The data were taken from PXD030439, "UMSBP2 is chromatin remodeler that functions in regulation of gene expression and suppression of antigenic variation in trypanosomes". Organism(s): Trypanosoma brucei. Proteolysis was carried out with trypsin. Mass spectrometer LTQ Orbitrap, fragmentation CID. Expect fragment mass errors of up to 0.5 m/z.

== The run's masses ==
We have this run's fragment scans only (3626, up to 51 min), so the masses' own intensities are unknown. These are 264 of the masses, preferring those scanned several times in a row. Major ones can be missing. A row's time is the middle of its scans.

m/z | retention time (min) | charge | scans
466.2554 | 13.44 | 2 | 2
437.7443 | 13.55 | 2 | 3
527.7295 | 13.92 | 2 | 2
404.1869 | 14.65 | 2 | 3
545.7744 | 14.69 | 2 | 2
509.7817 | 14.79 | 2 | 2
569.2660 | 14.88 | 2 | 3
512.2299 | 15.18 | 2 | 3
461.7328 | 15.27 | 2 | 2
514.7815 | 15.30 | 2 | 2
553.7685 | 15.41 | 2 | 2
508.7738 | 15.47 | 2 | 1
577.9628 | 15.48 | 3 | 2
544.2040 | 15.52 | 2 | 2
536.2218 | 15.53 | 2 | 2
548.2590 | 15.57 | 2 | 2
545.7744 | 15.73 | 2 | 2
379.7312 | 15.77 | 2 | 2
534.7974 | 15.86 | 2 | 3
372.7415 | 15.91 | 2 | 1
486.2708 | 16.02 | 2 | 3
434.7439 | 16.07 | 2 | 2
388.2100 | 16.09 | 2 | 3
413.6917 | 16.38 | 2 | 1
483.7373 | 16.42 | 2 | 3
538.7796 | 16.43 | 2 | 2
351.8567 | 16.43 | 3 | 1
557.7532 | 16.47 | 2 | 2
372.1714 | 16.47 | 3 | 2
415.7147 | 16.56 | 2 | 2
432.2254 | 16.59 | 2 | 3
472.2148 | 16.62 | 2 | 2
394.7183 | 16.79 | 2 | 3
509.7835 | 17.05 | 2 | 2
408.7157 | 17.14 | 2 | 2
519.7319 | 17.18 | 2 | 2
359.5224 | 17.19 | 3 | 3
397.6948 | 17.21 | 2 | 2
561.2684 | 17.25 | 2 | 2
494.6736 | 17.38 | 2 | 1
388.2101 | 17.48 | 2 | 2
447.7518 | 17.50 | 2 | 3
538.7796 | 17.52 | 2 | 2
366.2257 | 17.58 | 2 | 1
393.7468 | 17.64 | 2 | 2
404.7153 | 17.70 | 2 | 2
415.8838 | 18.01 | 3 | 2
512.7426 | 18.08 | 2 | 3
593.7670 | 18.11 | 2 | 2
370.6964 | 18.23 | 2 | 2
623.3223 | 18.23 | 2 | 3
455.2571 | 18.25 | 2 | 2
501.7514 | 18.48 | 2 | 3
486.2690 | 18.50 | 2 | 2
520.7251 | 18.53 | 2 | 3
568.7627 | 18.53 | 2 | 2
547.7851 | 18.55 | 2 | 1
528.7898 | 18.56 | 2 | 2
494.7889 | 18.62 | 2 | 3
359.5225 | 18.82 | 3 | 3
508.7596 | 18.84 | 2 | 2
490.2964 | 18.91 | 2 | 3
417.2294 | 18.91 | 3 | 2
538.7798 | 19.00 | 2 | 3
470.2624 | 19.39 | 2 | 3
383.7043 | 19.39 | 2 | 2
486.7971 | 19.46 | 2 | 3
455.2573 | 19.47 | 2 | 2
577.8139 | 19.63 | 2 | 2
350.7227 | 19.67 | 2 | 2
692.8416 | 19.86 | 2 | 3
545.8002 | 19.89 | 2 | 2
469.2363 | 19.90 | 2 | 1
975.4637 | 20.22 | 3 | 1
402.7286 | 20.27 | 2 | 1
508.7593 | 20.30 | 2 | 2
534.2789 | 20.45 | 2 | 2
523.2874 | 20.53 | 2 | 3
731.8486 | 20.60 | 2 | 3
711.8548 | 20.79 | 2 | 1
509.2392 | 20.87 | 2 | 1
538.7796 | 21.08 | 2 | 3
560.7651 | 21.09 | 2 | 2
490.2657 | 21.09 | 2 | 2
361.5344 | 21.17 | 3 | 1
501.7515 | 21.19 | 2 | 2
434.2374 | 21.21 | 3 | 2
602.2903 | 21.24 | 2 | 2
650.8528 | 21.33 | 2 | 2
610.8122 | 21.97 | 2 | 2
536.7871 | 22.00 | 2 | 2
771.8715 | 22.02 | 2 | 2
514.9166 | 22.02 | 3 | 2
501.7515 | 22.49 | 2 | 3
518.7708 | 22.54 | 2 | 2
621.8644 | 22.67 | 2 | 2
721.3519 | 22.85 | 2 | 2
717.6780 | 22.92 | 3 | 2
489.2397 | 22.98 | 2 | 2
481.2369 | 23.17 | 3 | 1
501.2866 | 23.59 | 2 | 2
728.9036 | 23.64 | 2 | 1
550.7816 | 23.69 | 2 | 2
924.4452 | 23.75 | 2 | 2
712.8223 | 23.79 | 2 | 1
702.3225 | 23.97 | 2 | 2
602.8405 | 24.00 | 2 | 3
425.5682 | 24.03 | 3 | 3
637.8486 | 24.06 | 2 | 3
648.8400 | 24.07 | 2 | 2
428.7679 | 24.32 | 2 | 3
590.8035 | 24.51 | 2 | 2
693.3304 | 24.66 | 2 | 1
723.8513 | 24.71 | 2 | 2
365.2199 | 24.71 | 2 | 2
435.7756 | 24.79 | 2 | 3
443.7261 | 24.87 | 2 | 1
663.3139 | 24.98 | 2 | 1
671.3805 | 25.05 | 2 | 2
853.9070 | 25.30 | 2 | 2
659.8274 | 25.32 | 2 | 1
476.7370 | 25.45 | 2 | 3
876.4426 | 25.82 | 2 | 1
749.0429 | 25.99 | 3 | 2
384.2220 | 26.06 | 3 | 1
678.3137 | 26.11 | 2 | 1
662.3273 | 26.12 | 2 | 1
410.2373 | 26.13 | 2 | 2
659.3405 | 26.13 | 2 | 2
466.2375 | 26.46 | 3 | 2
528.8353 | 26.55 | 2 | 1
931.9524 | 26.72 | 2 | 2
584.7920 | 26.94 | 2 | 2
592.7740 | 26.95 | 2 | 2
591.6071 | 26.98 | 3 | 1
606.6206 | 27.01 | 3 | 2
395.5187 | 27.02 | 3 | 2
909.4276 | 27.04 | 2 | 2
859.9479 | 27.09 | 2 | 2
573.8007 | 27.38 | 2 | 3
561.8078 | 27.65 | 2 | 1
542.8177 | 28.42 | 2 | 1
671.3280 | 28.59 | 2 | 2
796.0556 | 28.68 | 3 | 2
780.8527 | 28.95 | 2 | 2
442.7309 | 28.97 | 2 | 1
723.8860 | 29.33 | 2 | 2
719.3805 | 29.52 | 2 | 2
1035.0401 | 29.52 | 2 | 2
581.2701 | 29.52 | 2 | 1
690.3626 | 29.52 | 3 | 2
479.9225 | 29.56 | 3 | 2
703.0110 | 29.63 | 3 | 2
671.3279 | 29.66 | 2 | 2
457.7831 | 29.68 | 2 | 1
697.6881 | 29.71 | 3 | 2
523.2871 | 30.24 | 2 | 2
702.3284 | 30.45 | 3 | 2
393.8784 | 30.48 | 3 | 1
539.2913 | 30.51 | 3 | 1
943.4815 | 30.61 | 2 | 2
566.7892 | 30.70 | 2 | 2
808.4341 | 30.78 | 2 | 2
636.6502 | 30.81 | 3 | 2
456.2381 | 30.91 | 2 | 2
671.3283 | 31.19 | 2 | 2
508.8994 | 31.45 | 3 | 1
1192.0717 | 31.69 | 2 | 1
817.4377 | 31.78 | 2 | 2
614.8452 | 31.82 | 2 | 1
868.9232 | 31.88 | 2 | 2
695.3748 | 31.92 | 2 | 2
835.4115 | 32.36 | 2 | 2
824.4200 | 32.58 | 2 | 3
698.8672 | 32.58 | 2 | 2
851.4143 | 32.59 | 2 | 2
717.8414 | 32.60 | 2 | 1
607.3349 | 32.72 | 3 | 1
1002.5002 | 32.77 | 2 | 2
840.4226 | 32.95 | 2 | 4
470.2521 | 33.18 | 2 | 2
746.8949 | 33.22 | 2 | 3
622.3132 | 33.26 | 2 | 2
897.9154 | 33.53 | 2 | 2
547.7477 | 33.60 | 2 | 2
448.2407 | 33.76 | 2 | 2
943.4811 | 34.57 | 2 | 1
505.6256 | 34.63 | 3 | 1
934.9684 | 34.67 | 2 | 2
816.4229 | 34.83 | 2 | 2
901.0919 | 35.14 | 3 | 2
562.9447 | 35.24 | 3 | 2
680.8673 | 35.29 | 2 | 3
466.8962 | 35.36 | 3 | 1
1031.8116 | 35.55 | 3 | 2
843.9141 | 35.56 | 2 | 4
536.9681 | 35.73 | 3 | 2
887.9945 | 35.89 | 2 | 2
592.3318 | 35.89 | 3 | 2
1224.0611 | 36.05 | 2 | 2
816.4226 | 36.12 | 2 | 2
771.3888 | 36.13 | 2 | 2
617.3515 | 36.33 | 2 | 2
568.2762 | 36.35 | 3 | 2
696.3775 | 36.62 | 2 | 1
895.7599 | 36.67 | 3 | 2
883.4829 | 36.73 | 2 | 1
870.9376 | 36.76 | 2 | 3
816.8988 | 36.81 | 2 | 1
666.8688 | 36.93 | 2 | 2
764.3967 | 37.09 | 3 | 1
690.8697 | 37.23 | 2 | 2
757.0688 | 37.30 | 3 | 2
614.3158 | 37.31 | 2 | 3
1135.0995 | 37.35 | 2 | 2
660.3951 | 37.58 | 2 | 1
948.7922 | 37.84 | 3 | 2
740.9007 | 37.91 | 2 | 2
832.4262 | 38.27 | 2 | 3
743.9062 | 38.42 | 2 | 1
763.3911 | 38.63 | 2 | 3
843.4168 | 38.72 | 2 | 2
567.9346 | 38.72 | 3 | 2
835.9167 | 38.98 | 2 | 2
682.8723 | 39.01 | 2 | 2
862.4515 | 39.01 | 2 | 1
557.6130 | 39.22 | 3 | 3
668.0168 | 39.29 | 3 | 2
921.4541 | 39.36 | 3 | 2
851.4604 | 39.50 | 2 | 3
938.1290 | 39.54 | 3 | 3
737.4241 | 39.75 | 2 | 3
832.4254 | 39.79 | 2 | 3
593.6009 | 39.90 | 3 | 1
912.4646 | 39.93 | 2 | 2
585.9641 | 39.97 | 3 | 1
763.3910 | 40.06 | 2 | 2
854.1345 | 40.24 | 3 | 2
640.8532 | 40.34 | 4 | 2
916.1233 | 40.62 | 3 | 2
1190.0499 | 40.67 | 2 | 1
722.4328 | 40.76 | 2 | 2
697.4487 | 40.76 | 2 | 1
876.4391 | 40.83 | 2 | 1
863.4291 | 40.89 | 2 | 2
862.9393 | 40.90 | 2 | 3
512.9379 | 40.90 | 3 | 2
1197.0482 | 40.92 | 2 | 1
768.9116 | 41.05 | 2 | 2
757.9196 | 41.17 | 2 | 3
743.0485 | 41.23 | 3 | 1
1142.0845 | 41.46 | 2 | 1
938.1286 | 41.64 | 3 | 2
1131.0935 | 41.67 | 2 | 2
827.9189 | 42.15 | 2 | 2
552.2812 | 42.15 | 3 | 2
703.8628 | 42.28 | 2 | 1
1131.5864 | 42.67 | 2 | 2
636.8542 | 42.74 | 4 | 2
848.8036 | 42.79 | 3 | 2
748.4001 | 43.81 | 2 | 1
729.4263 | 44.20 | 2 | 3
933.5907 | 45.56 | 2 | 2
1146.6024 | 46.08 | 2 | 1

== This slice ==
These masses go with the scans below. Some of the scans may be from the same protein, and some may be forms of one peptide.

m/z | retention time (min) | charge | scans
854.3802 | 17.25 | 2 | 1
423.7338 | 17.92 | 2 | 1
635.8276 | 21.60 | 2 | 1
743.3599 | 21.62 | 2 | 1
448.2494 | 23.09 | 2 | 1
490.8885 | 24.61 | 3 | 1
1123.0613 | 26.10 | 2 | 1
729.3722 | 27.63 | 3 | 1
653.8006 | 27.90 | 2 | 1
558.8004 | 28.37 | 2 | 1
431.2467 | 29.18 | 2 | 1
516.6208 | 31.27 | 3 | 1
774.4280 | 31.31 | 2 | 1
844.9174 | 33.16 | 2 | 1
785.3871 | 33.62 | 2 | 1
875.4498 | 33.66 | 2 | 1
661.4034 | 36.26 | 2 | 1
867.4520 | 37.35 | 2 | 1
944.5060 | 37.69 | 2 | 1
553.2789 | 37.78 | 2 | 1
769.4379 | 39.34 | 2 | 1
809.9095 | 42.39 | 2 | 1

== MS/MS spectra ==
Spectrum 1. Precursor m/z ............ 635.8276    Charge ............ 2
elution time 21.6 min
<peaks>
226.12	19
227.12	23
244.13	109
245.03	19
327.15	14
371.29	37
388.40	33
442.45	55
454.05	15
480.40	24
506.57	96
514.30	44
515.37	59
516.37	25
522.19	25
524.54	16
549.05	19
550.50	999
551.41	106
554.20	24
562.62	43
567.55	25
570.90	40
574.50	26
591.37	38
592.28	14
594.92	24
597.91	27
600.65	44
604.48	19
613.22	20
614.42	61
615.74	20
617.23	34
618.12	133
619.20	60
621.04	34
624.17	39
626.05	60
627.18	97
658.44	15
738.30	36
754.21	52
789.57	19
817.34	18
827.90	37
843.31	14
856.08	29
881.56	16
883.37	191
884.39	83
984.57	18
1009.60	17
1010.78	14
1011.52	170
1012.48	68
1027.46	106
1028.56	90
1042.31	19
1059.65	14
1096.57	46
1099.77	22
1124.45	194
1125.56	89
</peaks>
Sequence: SRPSYYEQLK (confidence 98%)
Fragment assignments: 1027.46 -> y8 | 514.30 -> y8++ | 244.13 -> b2 | 591.37 -> b5 | 754.21 -> b6 | 883.37 -> b7 | 1011.52 -> b8 | 1124.45 -> b9 | 371.29 -> y3-NH3 | 226.12 -> b2-H2O | 227.12 -> b2-NH3 | 1096.57 -> a9 | 592.28 -> b5 isotope | 884.39 -> b7 isotope | 1012.48 -> b8 isotope | 1125.56 -> b9 isotope

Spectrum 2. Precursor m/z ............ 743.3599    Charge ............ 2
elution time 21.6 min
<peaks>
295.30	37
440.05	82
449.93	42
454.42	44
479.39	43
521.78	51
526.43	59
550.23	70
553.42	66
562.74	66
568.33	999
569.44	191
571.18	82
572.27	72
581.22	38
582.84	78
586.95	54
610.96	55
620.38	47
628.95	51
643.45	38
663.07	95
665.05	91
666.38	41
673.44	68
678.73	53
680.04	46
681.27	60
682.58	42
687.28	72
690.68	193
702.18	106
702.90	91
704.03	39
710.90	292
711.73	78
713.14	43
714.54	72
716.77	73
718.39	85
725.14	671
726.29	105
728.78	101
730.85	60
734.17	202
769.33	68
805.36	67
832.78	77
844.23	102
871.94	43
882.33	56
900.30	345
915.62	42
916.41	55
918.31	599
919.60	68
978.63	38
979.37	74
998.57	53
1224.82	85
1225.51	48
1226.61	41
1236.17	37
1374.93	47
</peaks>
Sequence: EADGDTSEIPPQVK (confidence 90%)
Fragment assignments: 568.33 -> y5 | 681.27 -> y6 | 998.57 -> y9 | 643.45 -> y12++ | 805.36 -> b8 | 918.31 -> b9 | 571.18 -> b6-H2O | 900.30 -> b9-H2O | 734.17 -> prec-H2O++ | 569.44 -> y5 isotope

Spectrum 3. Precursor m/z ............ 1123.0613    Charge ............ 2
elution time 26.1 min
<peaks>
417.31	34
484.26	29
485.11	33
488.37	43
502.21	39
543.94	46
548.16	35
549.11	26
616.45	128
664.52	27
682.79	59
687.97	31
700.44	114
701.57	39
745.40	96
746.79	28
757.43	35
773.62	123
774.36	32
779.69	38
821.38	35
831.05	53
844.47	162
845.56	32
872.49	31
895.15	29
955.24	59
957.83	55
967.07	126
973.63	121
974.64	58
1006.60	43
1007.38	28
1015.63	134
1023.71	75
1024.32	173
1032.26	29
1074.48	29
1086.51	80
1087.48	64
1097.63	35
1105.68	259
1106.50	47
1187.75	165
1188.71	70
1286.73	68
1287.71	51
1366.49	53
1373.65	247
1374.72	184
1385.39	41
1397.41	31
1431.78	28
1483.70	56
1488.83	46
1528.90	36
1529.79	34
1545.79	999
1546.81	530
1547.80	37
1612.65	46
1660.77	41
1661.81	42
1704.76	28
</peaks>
Sequence: no confident match

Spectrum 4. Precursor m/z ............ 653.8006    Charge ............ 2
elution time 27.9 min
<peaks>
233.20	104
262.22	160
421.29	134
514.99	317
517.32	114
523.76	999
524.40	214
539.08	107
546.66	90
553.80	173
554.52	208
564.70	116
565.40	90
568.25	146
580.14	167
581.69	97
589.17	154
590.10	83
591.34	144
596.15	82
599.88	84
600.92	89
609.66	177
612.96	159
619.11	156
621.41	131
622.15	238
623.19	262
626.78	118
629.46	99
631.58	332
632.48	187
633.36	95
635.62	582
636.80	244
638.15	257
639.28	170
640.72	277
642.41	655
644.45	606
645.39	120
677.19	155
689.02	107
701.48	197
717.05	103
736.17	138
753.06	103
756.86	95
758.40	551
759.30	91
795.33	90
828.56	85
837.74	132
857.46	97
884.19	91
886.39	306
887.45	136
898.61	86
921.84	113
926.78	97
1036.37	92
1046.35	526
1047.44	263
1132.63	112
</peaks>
Sequence: FIC[Carbamidomethyl]QGFYESR (confidence 99%)
Fragment assignments: 262.22 -> y2 | 701.48 -> y5 | 758.40 -> y6 | 886.39 -> y7 | 1046.35 -> y8 | 523.76 -> y8++ | 421.29 -> b3 | 1132.63 -> b9 | 514.99 -> y8-H2O++ | 233.20 -> a2 | 644.45 -> prec-H2O++ | 759.30 -> y6 isotope | 887.45 -> y7 isotope | 1047.44 -> y8 isotope

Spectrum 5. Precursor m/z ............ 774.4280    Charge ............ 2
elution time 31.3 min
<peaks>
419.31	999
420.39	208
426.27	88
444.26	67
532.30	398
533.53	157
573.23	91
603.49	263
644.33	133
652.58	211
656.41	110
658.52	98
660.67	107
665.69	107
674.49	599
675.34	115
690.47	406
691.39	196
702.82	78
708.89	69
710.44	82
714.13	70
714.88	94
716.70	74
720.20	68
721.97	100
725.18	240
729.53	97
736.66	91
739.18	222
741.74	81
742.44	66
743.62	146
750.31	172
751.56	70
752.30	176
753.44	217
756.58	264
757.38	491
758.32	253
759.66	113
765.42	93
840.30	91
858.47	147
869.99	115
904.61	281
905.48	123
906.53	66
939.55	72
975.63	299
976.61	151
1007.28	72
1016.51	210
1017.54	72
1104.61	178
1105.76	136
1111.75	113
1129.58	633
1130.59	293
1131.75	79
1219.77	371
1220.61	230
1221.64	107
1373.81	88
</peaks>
Sequence: VTKDEALTSALPFR (confidence 99%)
Fragment assignments: 419.31 -> y3 | 532.30 -> y4 | 603.49 -> y5 | 690.47 -> y6 | 904.61 -> y8 | 975.63 -> y9 | 1104.61 -> y10 | 1219.77 -> y11 | 674.49 -> y12++ | 725.18 -> y13++ | 444.26 -> b4 | 573.23 -> b5 | 644.33 -> b6 | 757.38 -> b7 | 858.47 -> b8 | 1016.51 -> b10 | 1129.58 -> b11 | 1373.81 -> b13 | 426.27 -> b4-H2O | 1111.75 -> b11-H2O | 765.42 -> prec-H2O++ | 420.39 -> y3 isotope | 691.39 -> y6 isotope | 758.32 -> b7 isotope | 905.48 -> y8 isotope | 976.61 -> y9 isotope | 1017.54 -> b10 isotope | 1105.76 -> y10 isotope | 1130.59 -> b11 isotope | 1220.61 -> y11 isotope

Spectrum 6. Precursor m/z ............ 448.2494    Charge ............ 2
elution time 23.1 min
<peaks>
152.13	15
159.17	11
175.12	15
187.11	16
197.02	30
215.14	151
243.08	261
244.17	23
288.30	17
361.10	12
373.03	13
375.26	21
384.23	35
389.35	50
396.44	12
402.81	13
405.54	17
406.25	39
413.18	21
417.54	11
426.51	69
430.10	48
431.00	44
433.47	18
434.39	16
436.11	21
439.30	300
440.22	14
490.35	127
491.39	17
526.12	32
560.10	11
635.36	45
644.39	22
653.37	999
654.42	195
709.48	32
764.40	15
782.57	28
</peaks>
Sequence: LEYTTIR (confidence 99%)
Fragment assignments: 288.30 -> y2 | 389.35 -> y3 | 490.35 -> y4 | 653.37 -> y5 | 782.57 -> y6 | 243.08 -> b2 | 406.25 -> b3 | 635.36 -> y5-H2O | 215.14 -> a2 | 439.30 -> prec-H2O++ | 491.39 -> y4 isotope | 654.42 -> y5 isotope

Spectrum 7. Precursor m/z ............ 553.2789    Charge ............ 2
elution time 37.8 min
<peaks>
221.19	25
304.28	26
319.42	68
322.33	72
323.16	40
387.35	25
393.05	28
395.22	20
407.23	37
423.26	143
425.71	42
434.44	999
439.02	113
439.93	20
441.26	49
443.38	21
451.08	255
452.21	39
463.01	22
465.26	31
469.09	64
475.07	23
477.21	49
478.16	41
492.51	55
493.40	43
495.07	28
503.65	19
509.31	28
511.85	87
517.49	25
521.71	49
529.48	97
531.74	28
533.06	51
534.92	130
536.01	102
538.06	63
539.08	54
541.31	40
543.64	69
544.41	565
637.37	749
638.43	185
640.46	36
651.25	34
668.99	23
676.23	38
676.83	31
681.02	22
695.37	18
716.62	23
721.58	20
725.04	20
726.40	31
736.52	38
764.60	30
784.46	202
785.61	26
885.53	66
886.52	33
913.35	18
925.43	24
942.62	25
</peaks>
Sequence: YGTFPFAFR (confidence 99%)
Fragment assignments: 637.37 -> y5 | 885.53 -> y7 | 942.62 -> y8 | 221.19 -> b2 | 434.44 -> y7-H2O++ | 695.37 -> b6-H2O | 441.26 -> a4 | 784.46 -> y6 or b7 | 544.41 -> prec-H2O++ | 638.43 -> y5 isotope | 886.52 -> y7 isotope

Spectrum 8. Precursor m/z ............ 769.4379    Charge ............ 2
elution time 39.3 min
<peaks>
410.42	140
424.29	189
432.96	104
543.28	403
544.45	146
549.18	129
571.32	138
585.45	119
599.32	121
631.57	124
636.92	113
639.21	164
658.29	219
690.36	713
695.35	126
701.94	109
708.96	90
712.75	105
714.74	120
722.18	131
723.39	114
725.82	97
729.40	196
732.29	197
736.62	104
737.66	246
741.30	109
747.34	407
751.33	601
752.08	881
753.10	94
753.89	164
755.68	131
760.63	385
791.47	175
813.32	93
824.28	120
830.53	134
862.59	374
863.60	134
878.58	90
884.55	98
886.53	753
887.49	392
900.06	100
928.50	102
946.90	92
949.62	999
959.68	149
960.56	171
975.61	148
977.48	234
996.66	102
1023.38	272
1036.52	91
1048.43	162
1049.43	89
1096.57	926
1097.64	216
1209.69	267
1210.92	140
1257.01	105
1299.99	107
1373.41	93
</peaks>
Sequence: QSLLFSATFPVTVK (confidence 99%)
Fragment assignments: 543.28 -> y5 | 690.36 -> y6 | 791.47 -> y7 | 862.59 -> y8 | 949.62 -> y9 | 1096.57 -> y10 | 1209.69 -> y11 | 747.34 -> b7 | 424.29 -> b4-H2O | 571.32 -> b5-H2O | 658.29 -> b6-H2O | 729.40 -> b7-H2O | 977.48 -> b9-H2O | 760.63 -> prec-H2O++ | 544.45 -> y5 isotope | 863.60 -> y8 isotope | 1097.64 -> y10 isotope

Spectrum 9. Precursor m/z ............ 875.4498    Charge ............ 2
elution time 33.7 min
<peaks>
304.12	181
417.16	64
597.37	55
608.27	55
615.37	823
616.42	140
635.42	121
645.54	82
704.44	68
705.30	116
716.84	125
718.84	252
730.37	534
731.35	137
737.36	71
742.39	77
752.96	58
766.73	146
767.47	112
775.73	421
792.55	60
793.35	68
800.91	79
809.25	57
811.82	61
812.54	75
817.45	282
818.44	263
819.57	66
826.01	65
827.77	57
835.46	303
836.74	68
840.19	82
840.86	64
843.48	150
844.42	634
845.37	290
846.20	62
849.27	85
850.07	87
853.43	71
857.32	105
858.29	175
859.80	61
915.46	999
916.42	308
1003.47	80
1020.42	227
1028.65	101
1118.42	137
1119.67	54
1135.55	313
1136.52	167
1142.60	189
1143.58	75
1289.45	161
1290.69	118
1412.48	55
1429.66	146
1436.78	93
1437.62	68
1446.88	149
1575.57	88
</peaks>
Sequence: TVLFM[Oxidation]NLANDPTIER (confidence 99%)
Fragment assignments: 304.12 -> y2 | 417.16 -> y3 | 615.37 -> y5 | 730.37 -> y6 | 844.42 -> y7 | 915.46 -> y8 | 1028.65 -> y9 | 1142.60 -> y10 | 645.54 -> y11++ | 1436.78 -> y12 | 718.84 -> y12++ | 775.73 -> y13++ | 608.27 -> b5 | 835.46 -> b7 | 1020.42 -> b9 | 1135.55 -> b10 | 1446.88 -> b13 | 597.37 -> y5-H2O | 704.44 -> b6-H2O | 705.30 -> b6-NH3 | 817.45 -> b7-H2O | 1003.47 -> b9-NH3 | 1429.66 -> b13-NH3 | 616.42 -> y5 isotope | 731.35 -> y6 isotope | 845.37 -> y7 isotope | 916.42 -> y8 isotope | 1136.52 -> b10 isotope | 1143.58 -> y10 isotope | 1437.62 -> y12 isotope

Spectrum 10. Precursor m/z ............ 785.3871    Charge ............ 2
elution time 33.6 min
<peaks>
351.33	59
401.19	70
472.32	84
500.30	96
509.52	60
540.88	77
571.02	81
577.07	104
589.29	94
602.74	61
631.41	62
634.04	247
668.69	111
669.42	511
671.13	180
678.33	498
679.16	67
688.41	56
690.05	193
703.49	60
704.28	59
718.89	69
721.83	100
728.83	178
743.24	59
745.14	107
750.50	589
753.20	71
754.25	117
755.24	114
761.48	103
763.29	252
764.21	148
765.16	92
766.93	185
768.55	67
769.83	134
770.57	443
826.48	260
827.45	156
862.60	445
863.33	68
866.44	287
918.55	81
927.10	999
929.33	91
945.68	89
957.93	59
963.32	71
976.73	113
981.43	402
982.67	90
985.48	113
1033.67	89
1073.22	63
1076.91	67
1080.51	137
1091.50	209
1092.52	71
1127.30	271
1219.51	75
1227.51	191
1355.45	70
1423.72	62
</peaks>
Sequence: no reliable match

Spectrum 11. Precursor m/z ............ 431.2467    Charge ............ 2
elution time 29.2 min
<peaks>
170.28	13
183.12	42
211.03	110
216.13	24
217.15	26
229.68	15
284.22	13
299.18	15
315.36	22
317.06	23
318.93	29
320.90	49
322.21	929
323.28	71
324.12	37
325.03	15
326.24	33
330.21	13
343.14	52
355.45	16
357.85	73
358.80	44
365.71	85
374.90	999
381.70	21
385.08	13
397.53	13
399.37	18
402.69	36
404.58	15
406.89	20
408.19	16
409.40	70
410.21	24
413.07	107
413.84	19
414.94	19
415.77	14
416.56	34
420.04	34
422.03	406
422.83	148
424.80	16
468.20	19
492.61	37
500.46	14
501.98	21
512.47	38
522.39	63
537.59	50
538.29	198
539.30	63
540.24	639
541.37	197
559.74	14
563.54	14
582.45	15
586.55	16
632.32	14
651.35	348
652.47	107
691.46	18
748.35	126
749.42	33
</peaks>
Sequence: LPLTDFR (confidence 95%)
Fragment assignments: 322.21 -> y2 | 538.29 -> y4 | 651.35 -> y5 | 326.24 -> y5++ | 748.35 -> y6 | 374.90 -> y6++ | 211.03 -> b2 | 540.24 -> b5 | 365.71 -> y6-H2O++ | 522.39 -> b5-H2O | 183.12 -> a2 | 422.03 -> prec-H2O++ | 539.30 -> y4 isotope | 541.37 -> b5 isotope | 652.47 -> y5 isotope | 749.42 -> y6 isotope

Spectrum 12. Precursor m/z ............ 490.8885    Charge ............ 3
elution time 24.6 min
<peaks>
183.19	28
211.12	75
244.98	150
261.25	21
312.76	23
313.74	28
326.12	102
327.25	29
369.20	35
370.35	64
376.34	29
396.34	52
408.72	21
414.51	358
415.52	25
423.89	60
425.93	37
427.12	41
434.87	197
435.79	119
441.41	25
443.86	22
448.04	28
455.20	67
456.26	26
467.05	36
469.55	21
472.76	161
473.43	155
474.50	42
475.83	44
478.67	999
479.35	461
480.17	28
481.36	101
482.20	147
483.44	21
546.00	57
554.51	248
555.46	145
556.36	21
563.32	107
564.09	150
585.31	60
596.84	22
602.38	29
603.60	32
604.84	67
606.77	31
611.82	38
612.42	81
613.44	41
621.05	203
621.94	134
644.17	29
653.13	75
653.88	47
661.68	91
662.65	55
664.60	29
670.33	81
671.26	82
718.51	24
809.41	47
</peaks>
Sequence: no peptide assigned

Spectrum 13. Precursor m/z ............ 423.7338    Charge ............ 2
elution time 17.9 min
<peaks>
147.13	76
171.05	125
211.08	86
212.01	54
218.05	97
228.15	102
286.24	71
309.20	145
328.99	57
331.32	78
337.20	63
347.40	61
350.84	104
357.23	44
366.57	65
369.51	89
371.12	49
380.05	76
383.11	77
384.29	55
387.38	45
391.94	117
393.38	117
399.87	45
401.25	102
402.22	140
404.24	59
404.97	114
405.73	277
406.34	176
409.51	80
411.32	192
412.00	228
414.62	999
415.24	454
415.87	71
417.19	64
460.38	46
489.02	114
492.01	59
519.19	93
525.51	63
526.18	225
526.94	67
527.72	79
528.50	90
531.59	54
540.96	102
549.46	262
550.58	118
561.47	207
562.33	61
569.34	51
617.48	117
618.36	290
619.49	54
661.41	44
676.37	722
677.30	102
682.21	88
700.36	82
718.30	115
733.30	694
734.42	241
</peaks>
Sequence: LGDETIAK (confidence 99%)
Fragment assignments: 147.13 -> y1 | 218.05 -> y2 | 331.32 -> y3 | 561.47 -> y5 | 676.37 -> y6 | 733.30 -> y7 | 171.05 -> b2 | 286.24 -> b3 | 700.36 -> b7 | 414.62 -> prec-H2O++ | 562.33 -> y5 isotope | 677.30 -> y6 isotope | 734.42 -> y7 isotope

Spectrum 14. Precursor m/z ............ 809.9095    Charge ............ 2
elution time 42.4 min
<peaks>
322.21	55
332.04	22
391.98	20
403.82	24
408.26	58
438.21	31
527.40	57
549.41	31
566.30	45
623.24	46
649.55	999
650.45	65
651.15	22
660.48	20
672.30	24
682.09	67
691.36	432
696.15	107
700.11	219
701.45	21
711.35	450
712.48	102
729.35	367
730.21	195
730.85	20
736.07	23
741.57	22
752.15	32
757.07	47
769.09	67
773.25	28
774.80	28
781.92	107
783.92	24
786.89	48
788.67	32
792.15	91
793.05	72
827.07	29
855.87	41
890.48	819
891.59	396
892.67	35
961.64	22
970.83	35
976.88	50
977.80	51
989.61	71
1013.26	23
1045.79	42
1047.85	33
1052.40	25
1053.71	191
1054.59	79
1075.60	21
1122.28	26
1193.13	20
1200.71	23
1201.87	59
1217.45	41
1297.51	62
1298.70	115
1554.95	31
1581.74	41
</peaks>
Sequence: GYTPFYPPFFLNR (confidence 99%)
Fragment assignments: 549.41 -> y4 | 696.15 -> y5 | 890.48 -> y7 | 1053.71 -> y8 | 527.40 -> y8++ | 1200.71 -> y9 | 649.55 -> y10++ | 700.11 -> y11++ | 322.21 -> b3 | 566.30 -> b5 | 729.35 -> b6 | 1217.45 -> b10 | 711.35 -> b6-H2O | 1052.40 -> b9-H2O | 712.48 -> b6-H2O isotope | 730.21 -> b6 isotope | 891.59 -> y7 isotope | 1054.59 -> y8 isotope

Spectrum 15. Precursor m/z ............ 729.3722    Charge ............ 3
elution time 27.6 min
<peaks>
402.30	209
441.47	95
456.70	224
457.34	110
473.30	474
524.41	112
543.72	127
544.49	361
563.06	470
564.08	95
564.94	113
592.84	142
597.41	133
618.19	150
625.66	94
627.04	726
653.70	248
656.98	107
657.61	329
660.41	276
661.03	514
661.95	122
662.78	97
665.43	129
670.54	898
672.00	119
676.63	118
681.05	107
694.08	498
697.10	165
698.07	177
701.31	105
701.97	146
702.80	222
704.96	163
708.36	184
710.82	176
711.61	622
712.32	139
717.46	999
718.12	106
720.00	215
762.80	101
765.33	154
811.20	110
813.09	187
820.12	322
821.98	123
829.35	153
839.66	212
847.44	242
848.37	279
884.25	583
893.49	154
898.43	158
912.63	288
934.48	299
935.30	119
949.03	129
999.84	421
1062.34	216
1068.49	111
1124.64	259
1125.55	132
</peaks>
Sequence: STTEEDALSKPDPSALAAVQR (confidence 99%)
Fragment assignments: 402.30 -> y3 | 473.30 -> y4 | 544.49 -> y5 | 657.61 -> y6 | 912.63 -> y9 | 1124.64 -> y11 | 563.06 -> y11++ | 627.04 -> y12++ | 670.54 -> y13++ | 820.12 -> y16++ | 949.03 -> y18++ | 999.84 -> y19++ | 847.44 -> b8 | 934.48 -> b9 | 765.33 -> b15++ | 821.98 -> b16++ | 813.09 -> b16-H2O++ | 884.25 -> y17++ or b18-H2O++ | 935.30 -> b9 isotope | 1125.55 -> y11 isotope

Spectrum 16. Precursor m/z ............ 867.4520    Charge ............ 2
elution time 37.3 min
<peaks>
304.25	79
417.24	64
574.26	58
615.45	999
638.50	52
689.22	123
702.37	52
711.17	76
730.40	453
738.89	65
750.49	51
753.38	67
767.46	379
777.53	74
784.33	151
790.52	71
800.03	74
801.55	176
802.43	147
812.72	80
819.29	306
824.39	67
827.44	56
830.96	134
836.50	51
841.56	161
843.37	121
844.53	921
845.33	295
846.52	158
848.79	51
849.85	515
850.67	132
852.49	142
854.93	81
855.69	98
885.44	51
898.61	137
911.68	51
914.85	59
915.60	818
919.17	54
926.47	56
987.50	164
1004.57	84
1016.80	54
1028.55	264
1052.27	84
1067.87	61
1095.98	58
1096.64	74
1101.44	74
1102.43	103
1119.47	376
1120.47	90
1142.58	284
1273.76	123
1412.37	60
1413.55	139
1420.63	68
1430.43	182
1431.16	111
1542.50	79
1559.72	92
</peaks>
Relative to scan 9, this peptide measures about 16.00 Da lighter. The peaks in common include scan 9's y2, y3, y5, y6, y7, y8, y9 and y10. Shifted by that mass, divided by the ion's charge: that scan's b7 to 819.29, b9 to 1004.57, b10 to 1119.47, y12 to 1420.63, y12++ to 711.17.
Sequence: TVLFMNLANDPTIER (confidence 99%)
Fragment assignments: 304.25 -> y2 | 417.24 -> y3 | 615.45 -> y5 | 730.40 -> y6 | 844.53 -> y7 | 915.60 -> y8 | 1028.55 -> y9 | 1142.58 -> y10 | 1273.76 -> y11 | 1420.63 -> y12 | 711.17 -> y12++ | 767.46 -> y13++ | 819.29 -> b7 | 1004.57 -> b9 | 1119.47 -> b10 | 1559.72 -> b14 | 827.44 -> y7-NH3 | 574.26 -> b5-H2O | 689.22 -> b6-NH3 | 801.55 -> b7-H2O | 987.50 -> b9-NH3 | 1101.44 -> b10-H2O | 1102.43 -> b10-NH3 | 845.33 -> y7 isotope | 1120.47 -> b10 isotope

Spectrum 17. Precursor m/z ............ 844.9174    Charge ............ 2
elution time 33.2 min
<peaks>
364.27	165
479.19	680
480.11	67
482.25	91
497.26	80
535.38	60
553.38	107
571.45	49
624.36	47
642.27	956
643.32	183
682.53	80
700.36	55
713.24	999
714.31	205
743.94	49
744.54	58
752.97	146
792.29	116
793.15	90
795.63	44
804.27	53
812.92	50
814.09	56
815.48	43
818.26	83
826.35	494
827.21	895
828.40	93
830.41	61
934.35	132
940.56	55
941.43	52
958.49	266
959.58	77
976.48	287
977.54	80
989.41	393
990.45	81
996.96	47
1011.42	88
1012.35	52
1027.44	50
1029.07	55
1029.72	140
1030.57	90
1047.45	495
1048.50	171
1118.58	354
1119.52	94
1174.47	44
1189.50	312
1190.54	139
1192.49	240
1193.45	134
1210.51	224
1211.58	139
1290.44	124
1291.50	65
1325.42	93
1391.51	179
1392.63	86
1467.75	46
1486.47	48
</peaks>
Sequence: LALTTAEYLAYDC[Carbamidomethyl]GK (confidence 99%)
Fragment assignments: 364.27 -> y3 | 479.19 -> y4 | 642.27 -> y5 | 713.24 -> y6 | 826.35 -> y7 | 989.41 -> y8 | 1118.58 -> y9 | 1189.50 -> y10 | 1290.44 -> y11 | 1391.51 -> y12 | 752.97 -> y13++ | 571.45 -> b6 | 700.36 -> b7 | 976.48 -> b9 | 1047.45 -> b10 | 1210.51 -> b11 | 624.36 -> y5-H2O | 743.94 -> y13-H2O++ | 482.25 -> b5-H2O | 553.38 -> b6-H2O | 958.49 -> b9-H2O | 1467.75 -> b13-H2O | 480.11 -> y4 isotope | 643.32 -> y5 isotope | 714.31 -> y6 isotope | 959.58 -> b9-H2O isotope | 977.54 -> b9 isotope | 990.45 -> y8 isotope | 1048.50 -> b10 isotope | 1119.52 -> y9 isotope | 1190.54 -> y10 isotope | 1211.58 -> b11 isotope | 1291.50 -> y11 isotope | 1392.63 -> y12 isotope

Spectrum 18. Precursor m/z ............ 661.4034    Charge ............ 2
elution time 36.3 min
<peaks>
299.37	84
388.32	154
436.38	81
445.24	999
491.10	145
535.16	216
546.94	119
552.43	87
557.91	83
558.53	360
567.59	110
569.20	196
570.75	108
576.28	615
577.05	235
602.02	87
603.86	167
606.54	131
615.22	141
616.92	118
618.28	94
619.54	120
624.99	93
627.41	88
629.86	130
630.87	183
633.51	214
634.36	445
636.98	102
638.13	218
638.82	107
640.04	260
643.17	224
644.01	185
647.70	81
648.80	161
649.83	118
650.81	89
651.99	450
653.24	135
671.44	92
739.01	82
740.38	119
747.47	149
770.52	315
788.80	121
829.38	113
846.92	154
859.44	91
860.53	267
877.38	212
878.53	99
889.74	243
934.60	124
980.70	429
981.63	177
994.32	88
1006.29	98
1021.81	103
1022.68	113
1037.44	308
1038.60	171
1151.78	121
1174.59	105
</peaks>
Sequence: AVNGPLVILGNVR (confidence 99%)
Fragment assignments: 388.32 -> y3 | 445.24 -> y4 | 558.53 -> y5 | 671.44 -> y6 | 770.52 -> y7 | 980.70 -> y9 | 491.10 -> y9++ | 1037.44 -> y10 | 1151.78 -> y11 | 576.28 -> y11++ | 552.43 -> b6 | 877.38 -> b9 | 934.60 -> b10 | 634.36 -> b7-NH3 | 747.47 -> b8-NH3 | 860.53 -> b9-NH3 | 651.99 -> prec-H2O++ | 878.53 -> b9 isotope | 981.63 -> y9 isotope | 1038.60 -> y10 isotope

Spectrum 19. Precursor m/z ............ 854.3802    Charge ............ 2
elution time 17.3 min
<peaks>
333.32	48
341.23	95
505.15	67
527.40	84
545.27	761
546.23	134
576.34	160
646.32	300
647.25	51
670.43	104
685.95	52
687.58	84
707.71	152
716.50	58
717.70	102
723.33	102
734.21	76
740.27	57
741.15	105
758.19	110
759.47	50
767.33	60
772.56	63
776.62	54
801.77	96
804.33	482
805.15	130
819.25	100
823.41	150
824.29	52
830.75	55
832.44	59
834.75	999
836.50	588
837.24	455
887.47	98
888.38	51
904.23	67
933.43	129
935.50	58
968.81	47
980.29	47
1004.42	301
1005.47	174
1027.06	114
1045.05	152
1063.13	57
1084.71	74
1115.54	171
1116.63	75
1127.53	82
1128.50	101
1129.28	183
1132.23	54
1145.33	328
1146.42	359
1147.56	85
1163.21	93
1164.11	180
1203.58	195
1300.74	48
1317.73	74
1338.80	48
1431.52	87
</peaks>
Sequence: FENNAQAEGTTPDKGE (confidence 99%)
Fragment assignments: 333.32 -> y3 | 545.27 -> y5 | 646.32 -> y6 | 804.33 -> y8 | 933.43 -> y9 | 1004.42 -> y10 | 1203.58 -> y12 | 1317.73 -> y13 | 1431.52 -> y14 | 716.50 -> y14++ | 505.15 -> b4 | 576.34 -> b5 | 1115.54 -> y11-NH3 | 758.19 -> b7-NH3 | 546.23 -> y5 isotope | 647.25 -> y6 isotope | 805.15 -> y8 isotope | 1005.47 -> y10 isotope | 1116.63 -> y11-NH3 isotope

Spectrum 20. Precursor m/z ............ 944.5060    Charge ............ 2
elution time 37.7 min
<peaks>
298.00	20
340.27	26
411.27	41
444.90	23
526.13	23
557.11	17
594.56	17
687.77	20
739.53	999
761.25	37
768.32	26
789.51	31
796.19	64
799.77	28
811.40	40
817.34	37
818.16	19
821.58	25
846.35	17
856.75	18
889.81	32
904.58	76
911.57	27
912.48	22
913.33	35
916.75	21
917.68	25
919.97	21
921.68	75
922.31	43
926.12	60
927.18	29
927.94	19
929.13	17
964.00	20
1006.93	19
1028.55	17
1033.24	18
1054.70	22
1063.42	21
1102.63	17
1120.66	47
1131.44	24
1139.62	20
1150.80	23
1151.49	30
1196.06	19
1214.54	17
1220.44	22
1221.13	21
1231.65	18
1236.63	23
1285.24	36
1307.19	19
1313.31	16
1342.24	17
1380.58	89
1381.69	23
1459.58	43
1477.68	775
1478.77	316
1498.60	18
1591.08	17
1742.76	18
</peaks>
Sequence: APELPPYTDELLLTTSK (confidence 90%)
Fragment assignments: 904.58 -> y8 | 1120.66 -> y10 | 1380.58 -> y12 | 1477.68 -> y13 | 739.53 -> y13++ | 796.19 -> y14++ | 298.00 -> b3 | 411.27 -> b4 | 768.32 -> b7 | 1381.69 -> y12 isotope | 1478.77 -> y13 isotope

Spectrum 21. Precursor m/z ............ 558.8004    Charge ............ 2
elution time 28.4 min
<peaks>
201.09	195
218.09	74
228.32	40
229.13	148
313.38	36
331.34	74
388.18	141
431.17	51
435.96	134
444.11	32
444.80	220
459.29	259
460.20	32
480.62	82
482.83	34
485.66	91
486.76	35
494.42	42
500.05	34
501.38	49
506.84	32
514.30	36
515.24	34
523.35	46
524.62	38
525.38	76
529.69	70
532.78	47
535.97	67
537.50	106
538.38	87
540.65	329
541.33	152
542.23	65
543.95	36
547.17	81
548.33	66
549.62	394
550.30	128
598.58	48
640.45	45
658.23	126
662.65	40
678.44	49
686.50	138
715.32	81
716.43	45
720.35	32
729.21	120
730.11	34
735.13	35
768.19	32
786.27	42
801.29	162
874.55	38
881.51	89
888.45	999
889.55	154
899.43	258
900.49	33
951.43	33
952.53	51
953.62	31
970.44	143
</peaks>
Sequence: DLSDQVAGLAK (confidence 99%)
Fragment assignments: 218.09 -> y2 | 331.34 -> y3 | 388.18 -> y4 | 459.29 -> y5 | 686.50 -> y7 | 801.29 -> y8 | 888.45 -> y9 | 444.80 -> y9++ | 501.38 -> y10++ | 229.13 -> b2 | 431.17 -> b4 | 658.23 -> b6 | 729.21 -> b7 | 786.27 -> b8 | 899.43 -> b9 | 970.44 -> b10 | 541.33 -> y6-NH3 | 952.53 -> b10-H2O | 201.09 -> a2 or y2-NH3 | 549.62 -> prec-H2O++ | 460.20 -> y5 isotope | 730.11 -> b7 isotope | 889.55 -> y9 isotope | 900.49 -> b9 isotope | 953.62 -> b10-H2O isotope

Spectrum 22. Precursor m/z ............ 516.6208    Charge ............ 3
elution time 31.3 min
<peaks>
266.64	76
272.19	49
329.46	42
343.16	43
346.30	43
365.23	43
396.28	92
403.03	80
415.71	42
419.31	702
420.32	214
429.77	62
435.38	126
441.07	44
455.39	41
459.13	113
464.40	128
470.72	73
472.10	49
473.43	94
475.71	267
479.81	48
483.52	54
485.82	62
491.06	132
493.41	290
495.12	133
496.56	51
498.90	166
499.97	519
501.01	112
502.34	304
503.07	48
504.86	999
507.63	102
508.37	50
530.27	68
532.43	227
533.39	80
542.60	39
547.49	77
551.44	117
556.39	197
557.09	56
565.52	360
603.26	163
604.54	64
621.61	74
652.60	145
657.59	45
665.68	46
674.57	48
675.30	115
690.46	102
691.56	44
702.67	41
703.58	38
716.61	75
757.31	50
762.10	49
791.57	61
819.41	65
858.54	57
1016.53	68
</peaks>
Same neutral mass as scan 5, in a different charge state and at about the same time. The peaks in common include scan 5's b8, b10, y3, y4, y5, y6 and y12++.
Sequence: VTKDEALTSALPFR (confidence 99%)
Fragment assignments: 419.31 -> y3 | 532.43 -> y4 | 603.26 -> y5 | 690.46 -> y6 | 791.57 -> y7 | 396.28 -> y7++ | 674.57 -> y12++ | 329.46 -> b3 | 858.54 -> b8 | 429.77 -> b8++ | 473.43 -> b9++ | 1016.53 -> b10 | 565.52 -> b11++ | 464.40 -> b9-H2O++ | 499.97 -> b10-H2O++ | 556.39 -> b5-NH3 or b11-H2O++ | 420.32 -> y3 isotope | 533.39 -> y4 isotope | 691.56 -> y6 isotope

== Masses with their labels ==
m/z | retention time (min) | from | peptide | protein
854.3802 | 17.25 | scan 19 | FENNAQAEGTTPDKGE | serine--tRNA ligase (Q384V4)
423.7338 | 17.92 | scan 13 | LGDETIAK | Aminopeptidase, putative (Q387N9)
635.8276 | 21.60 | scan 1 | SRPSYYEQLK | SET domain-containing protein (Q38AF8)
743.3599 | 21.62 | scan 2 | EADGDTSEIPPQVK | serine--tRNA ligase (Q384V4)
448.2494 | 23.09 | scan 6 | LEYTTIR | Vacuolar proton pump subunit B (Q383B1)
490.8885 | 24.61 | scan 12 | unknown | -
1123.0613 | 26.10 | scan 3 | unknown | -
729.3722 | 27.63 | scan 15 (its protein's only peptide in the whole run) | STTEEDALSKPDPSALAAVQR | Tb04.2L9.450 (rests on one peptide)
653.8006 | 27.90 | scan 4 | FIC[Carbamidomethyl]QGFYESR | Vacuolar proton pump subunit B (Q383B1)
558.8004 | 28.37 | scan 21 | DLSDQVAGLAK | serine--tRNA ligase (Q384V4)
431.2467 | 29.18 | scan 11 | LPLTDFR | SET domain-containing protein (Q38AF8)
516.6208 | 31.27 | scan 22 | VTKDEALTSALPFR | SET domain-containing protein (Q38AF8)
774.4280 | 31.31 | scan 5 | VTKDEALTSALPFR | SET domain-containing protein (Q38AF8)
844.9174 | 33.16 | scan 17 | LALTTAEYLAYDC[Carbamidomethyl]GK | Vacuolar proton pump subunit B (Q383B1)
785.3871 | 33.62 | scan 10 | unknown | -
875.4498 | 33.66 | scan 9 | TVLFM[Oxidation]NLANDPTIER | Vacuolar proton pump subunit B (Q383B1)
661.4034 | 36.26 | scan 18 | AVNGPLVILGNVR | Vacuolar proton pump subunit B (Q383B1)
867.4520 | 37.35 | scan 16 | TVLFMNLANDPTIER | Vacuolar proton pump subunit B (Q383B1)
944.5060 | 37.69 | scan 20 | APELPPYTDELLLTTSK | Aminopeptidase, putative (Q387N9)
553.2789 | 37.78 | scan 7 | YGTFPFAFR | Aminopeptidase, putative (Q387N9)
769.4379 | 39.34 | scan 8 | QSLLFSATFPVTVK | Probable eukaryotic initiation factor 4A (Q38BK1)
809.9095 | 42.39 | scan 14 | GYTPFYPPFFLNR | serine--tRNA ligase (Q384V4)

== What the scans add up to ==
- Scans 1, 5, 11 and 22: 3 peptides of SET domain-containing protein (Tb10.6k15.2470, Q38AF8). These scans cover residues 87-100, 205-211 and 321-330 of its 457 residues.
- Scans 2, 14, 19 and 21: 4 peptides of serine--tRNA ligase (Tb11.02.5020, Q384V4). These scans cover residues 70-83, 110-120, 221-233 and 464-479 of its 479 residues.
- Scans 4, 6, 9, 16, 17 and 18: 5 peptides of Vacuolar proton pump subunit B (Tb11.01.3560, Q383B1). These scans cover residues 34-53, 241-255, 261-275 and 446-455 of its 495 residues.
- Scans 7, 13 and 20: 3 peptides of Aminopeptidase, putative (Tb10.61.1870, Q387N9). These scans cover residues 69-76, 288-296 and 355-371 of its 382 residues.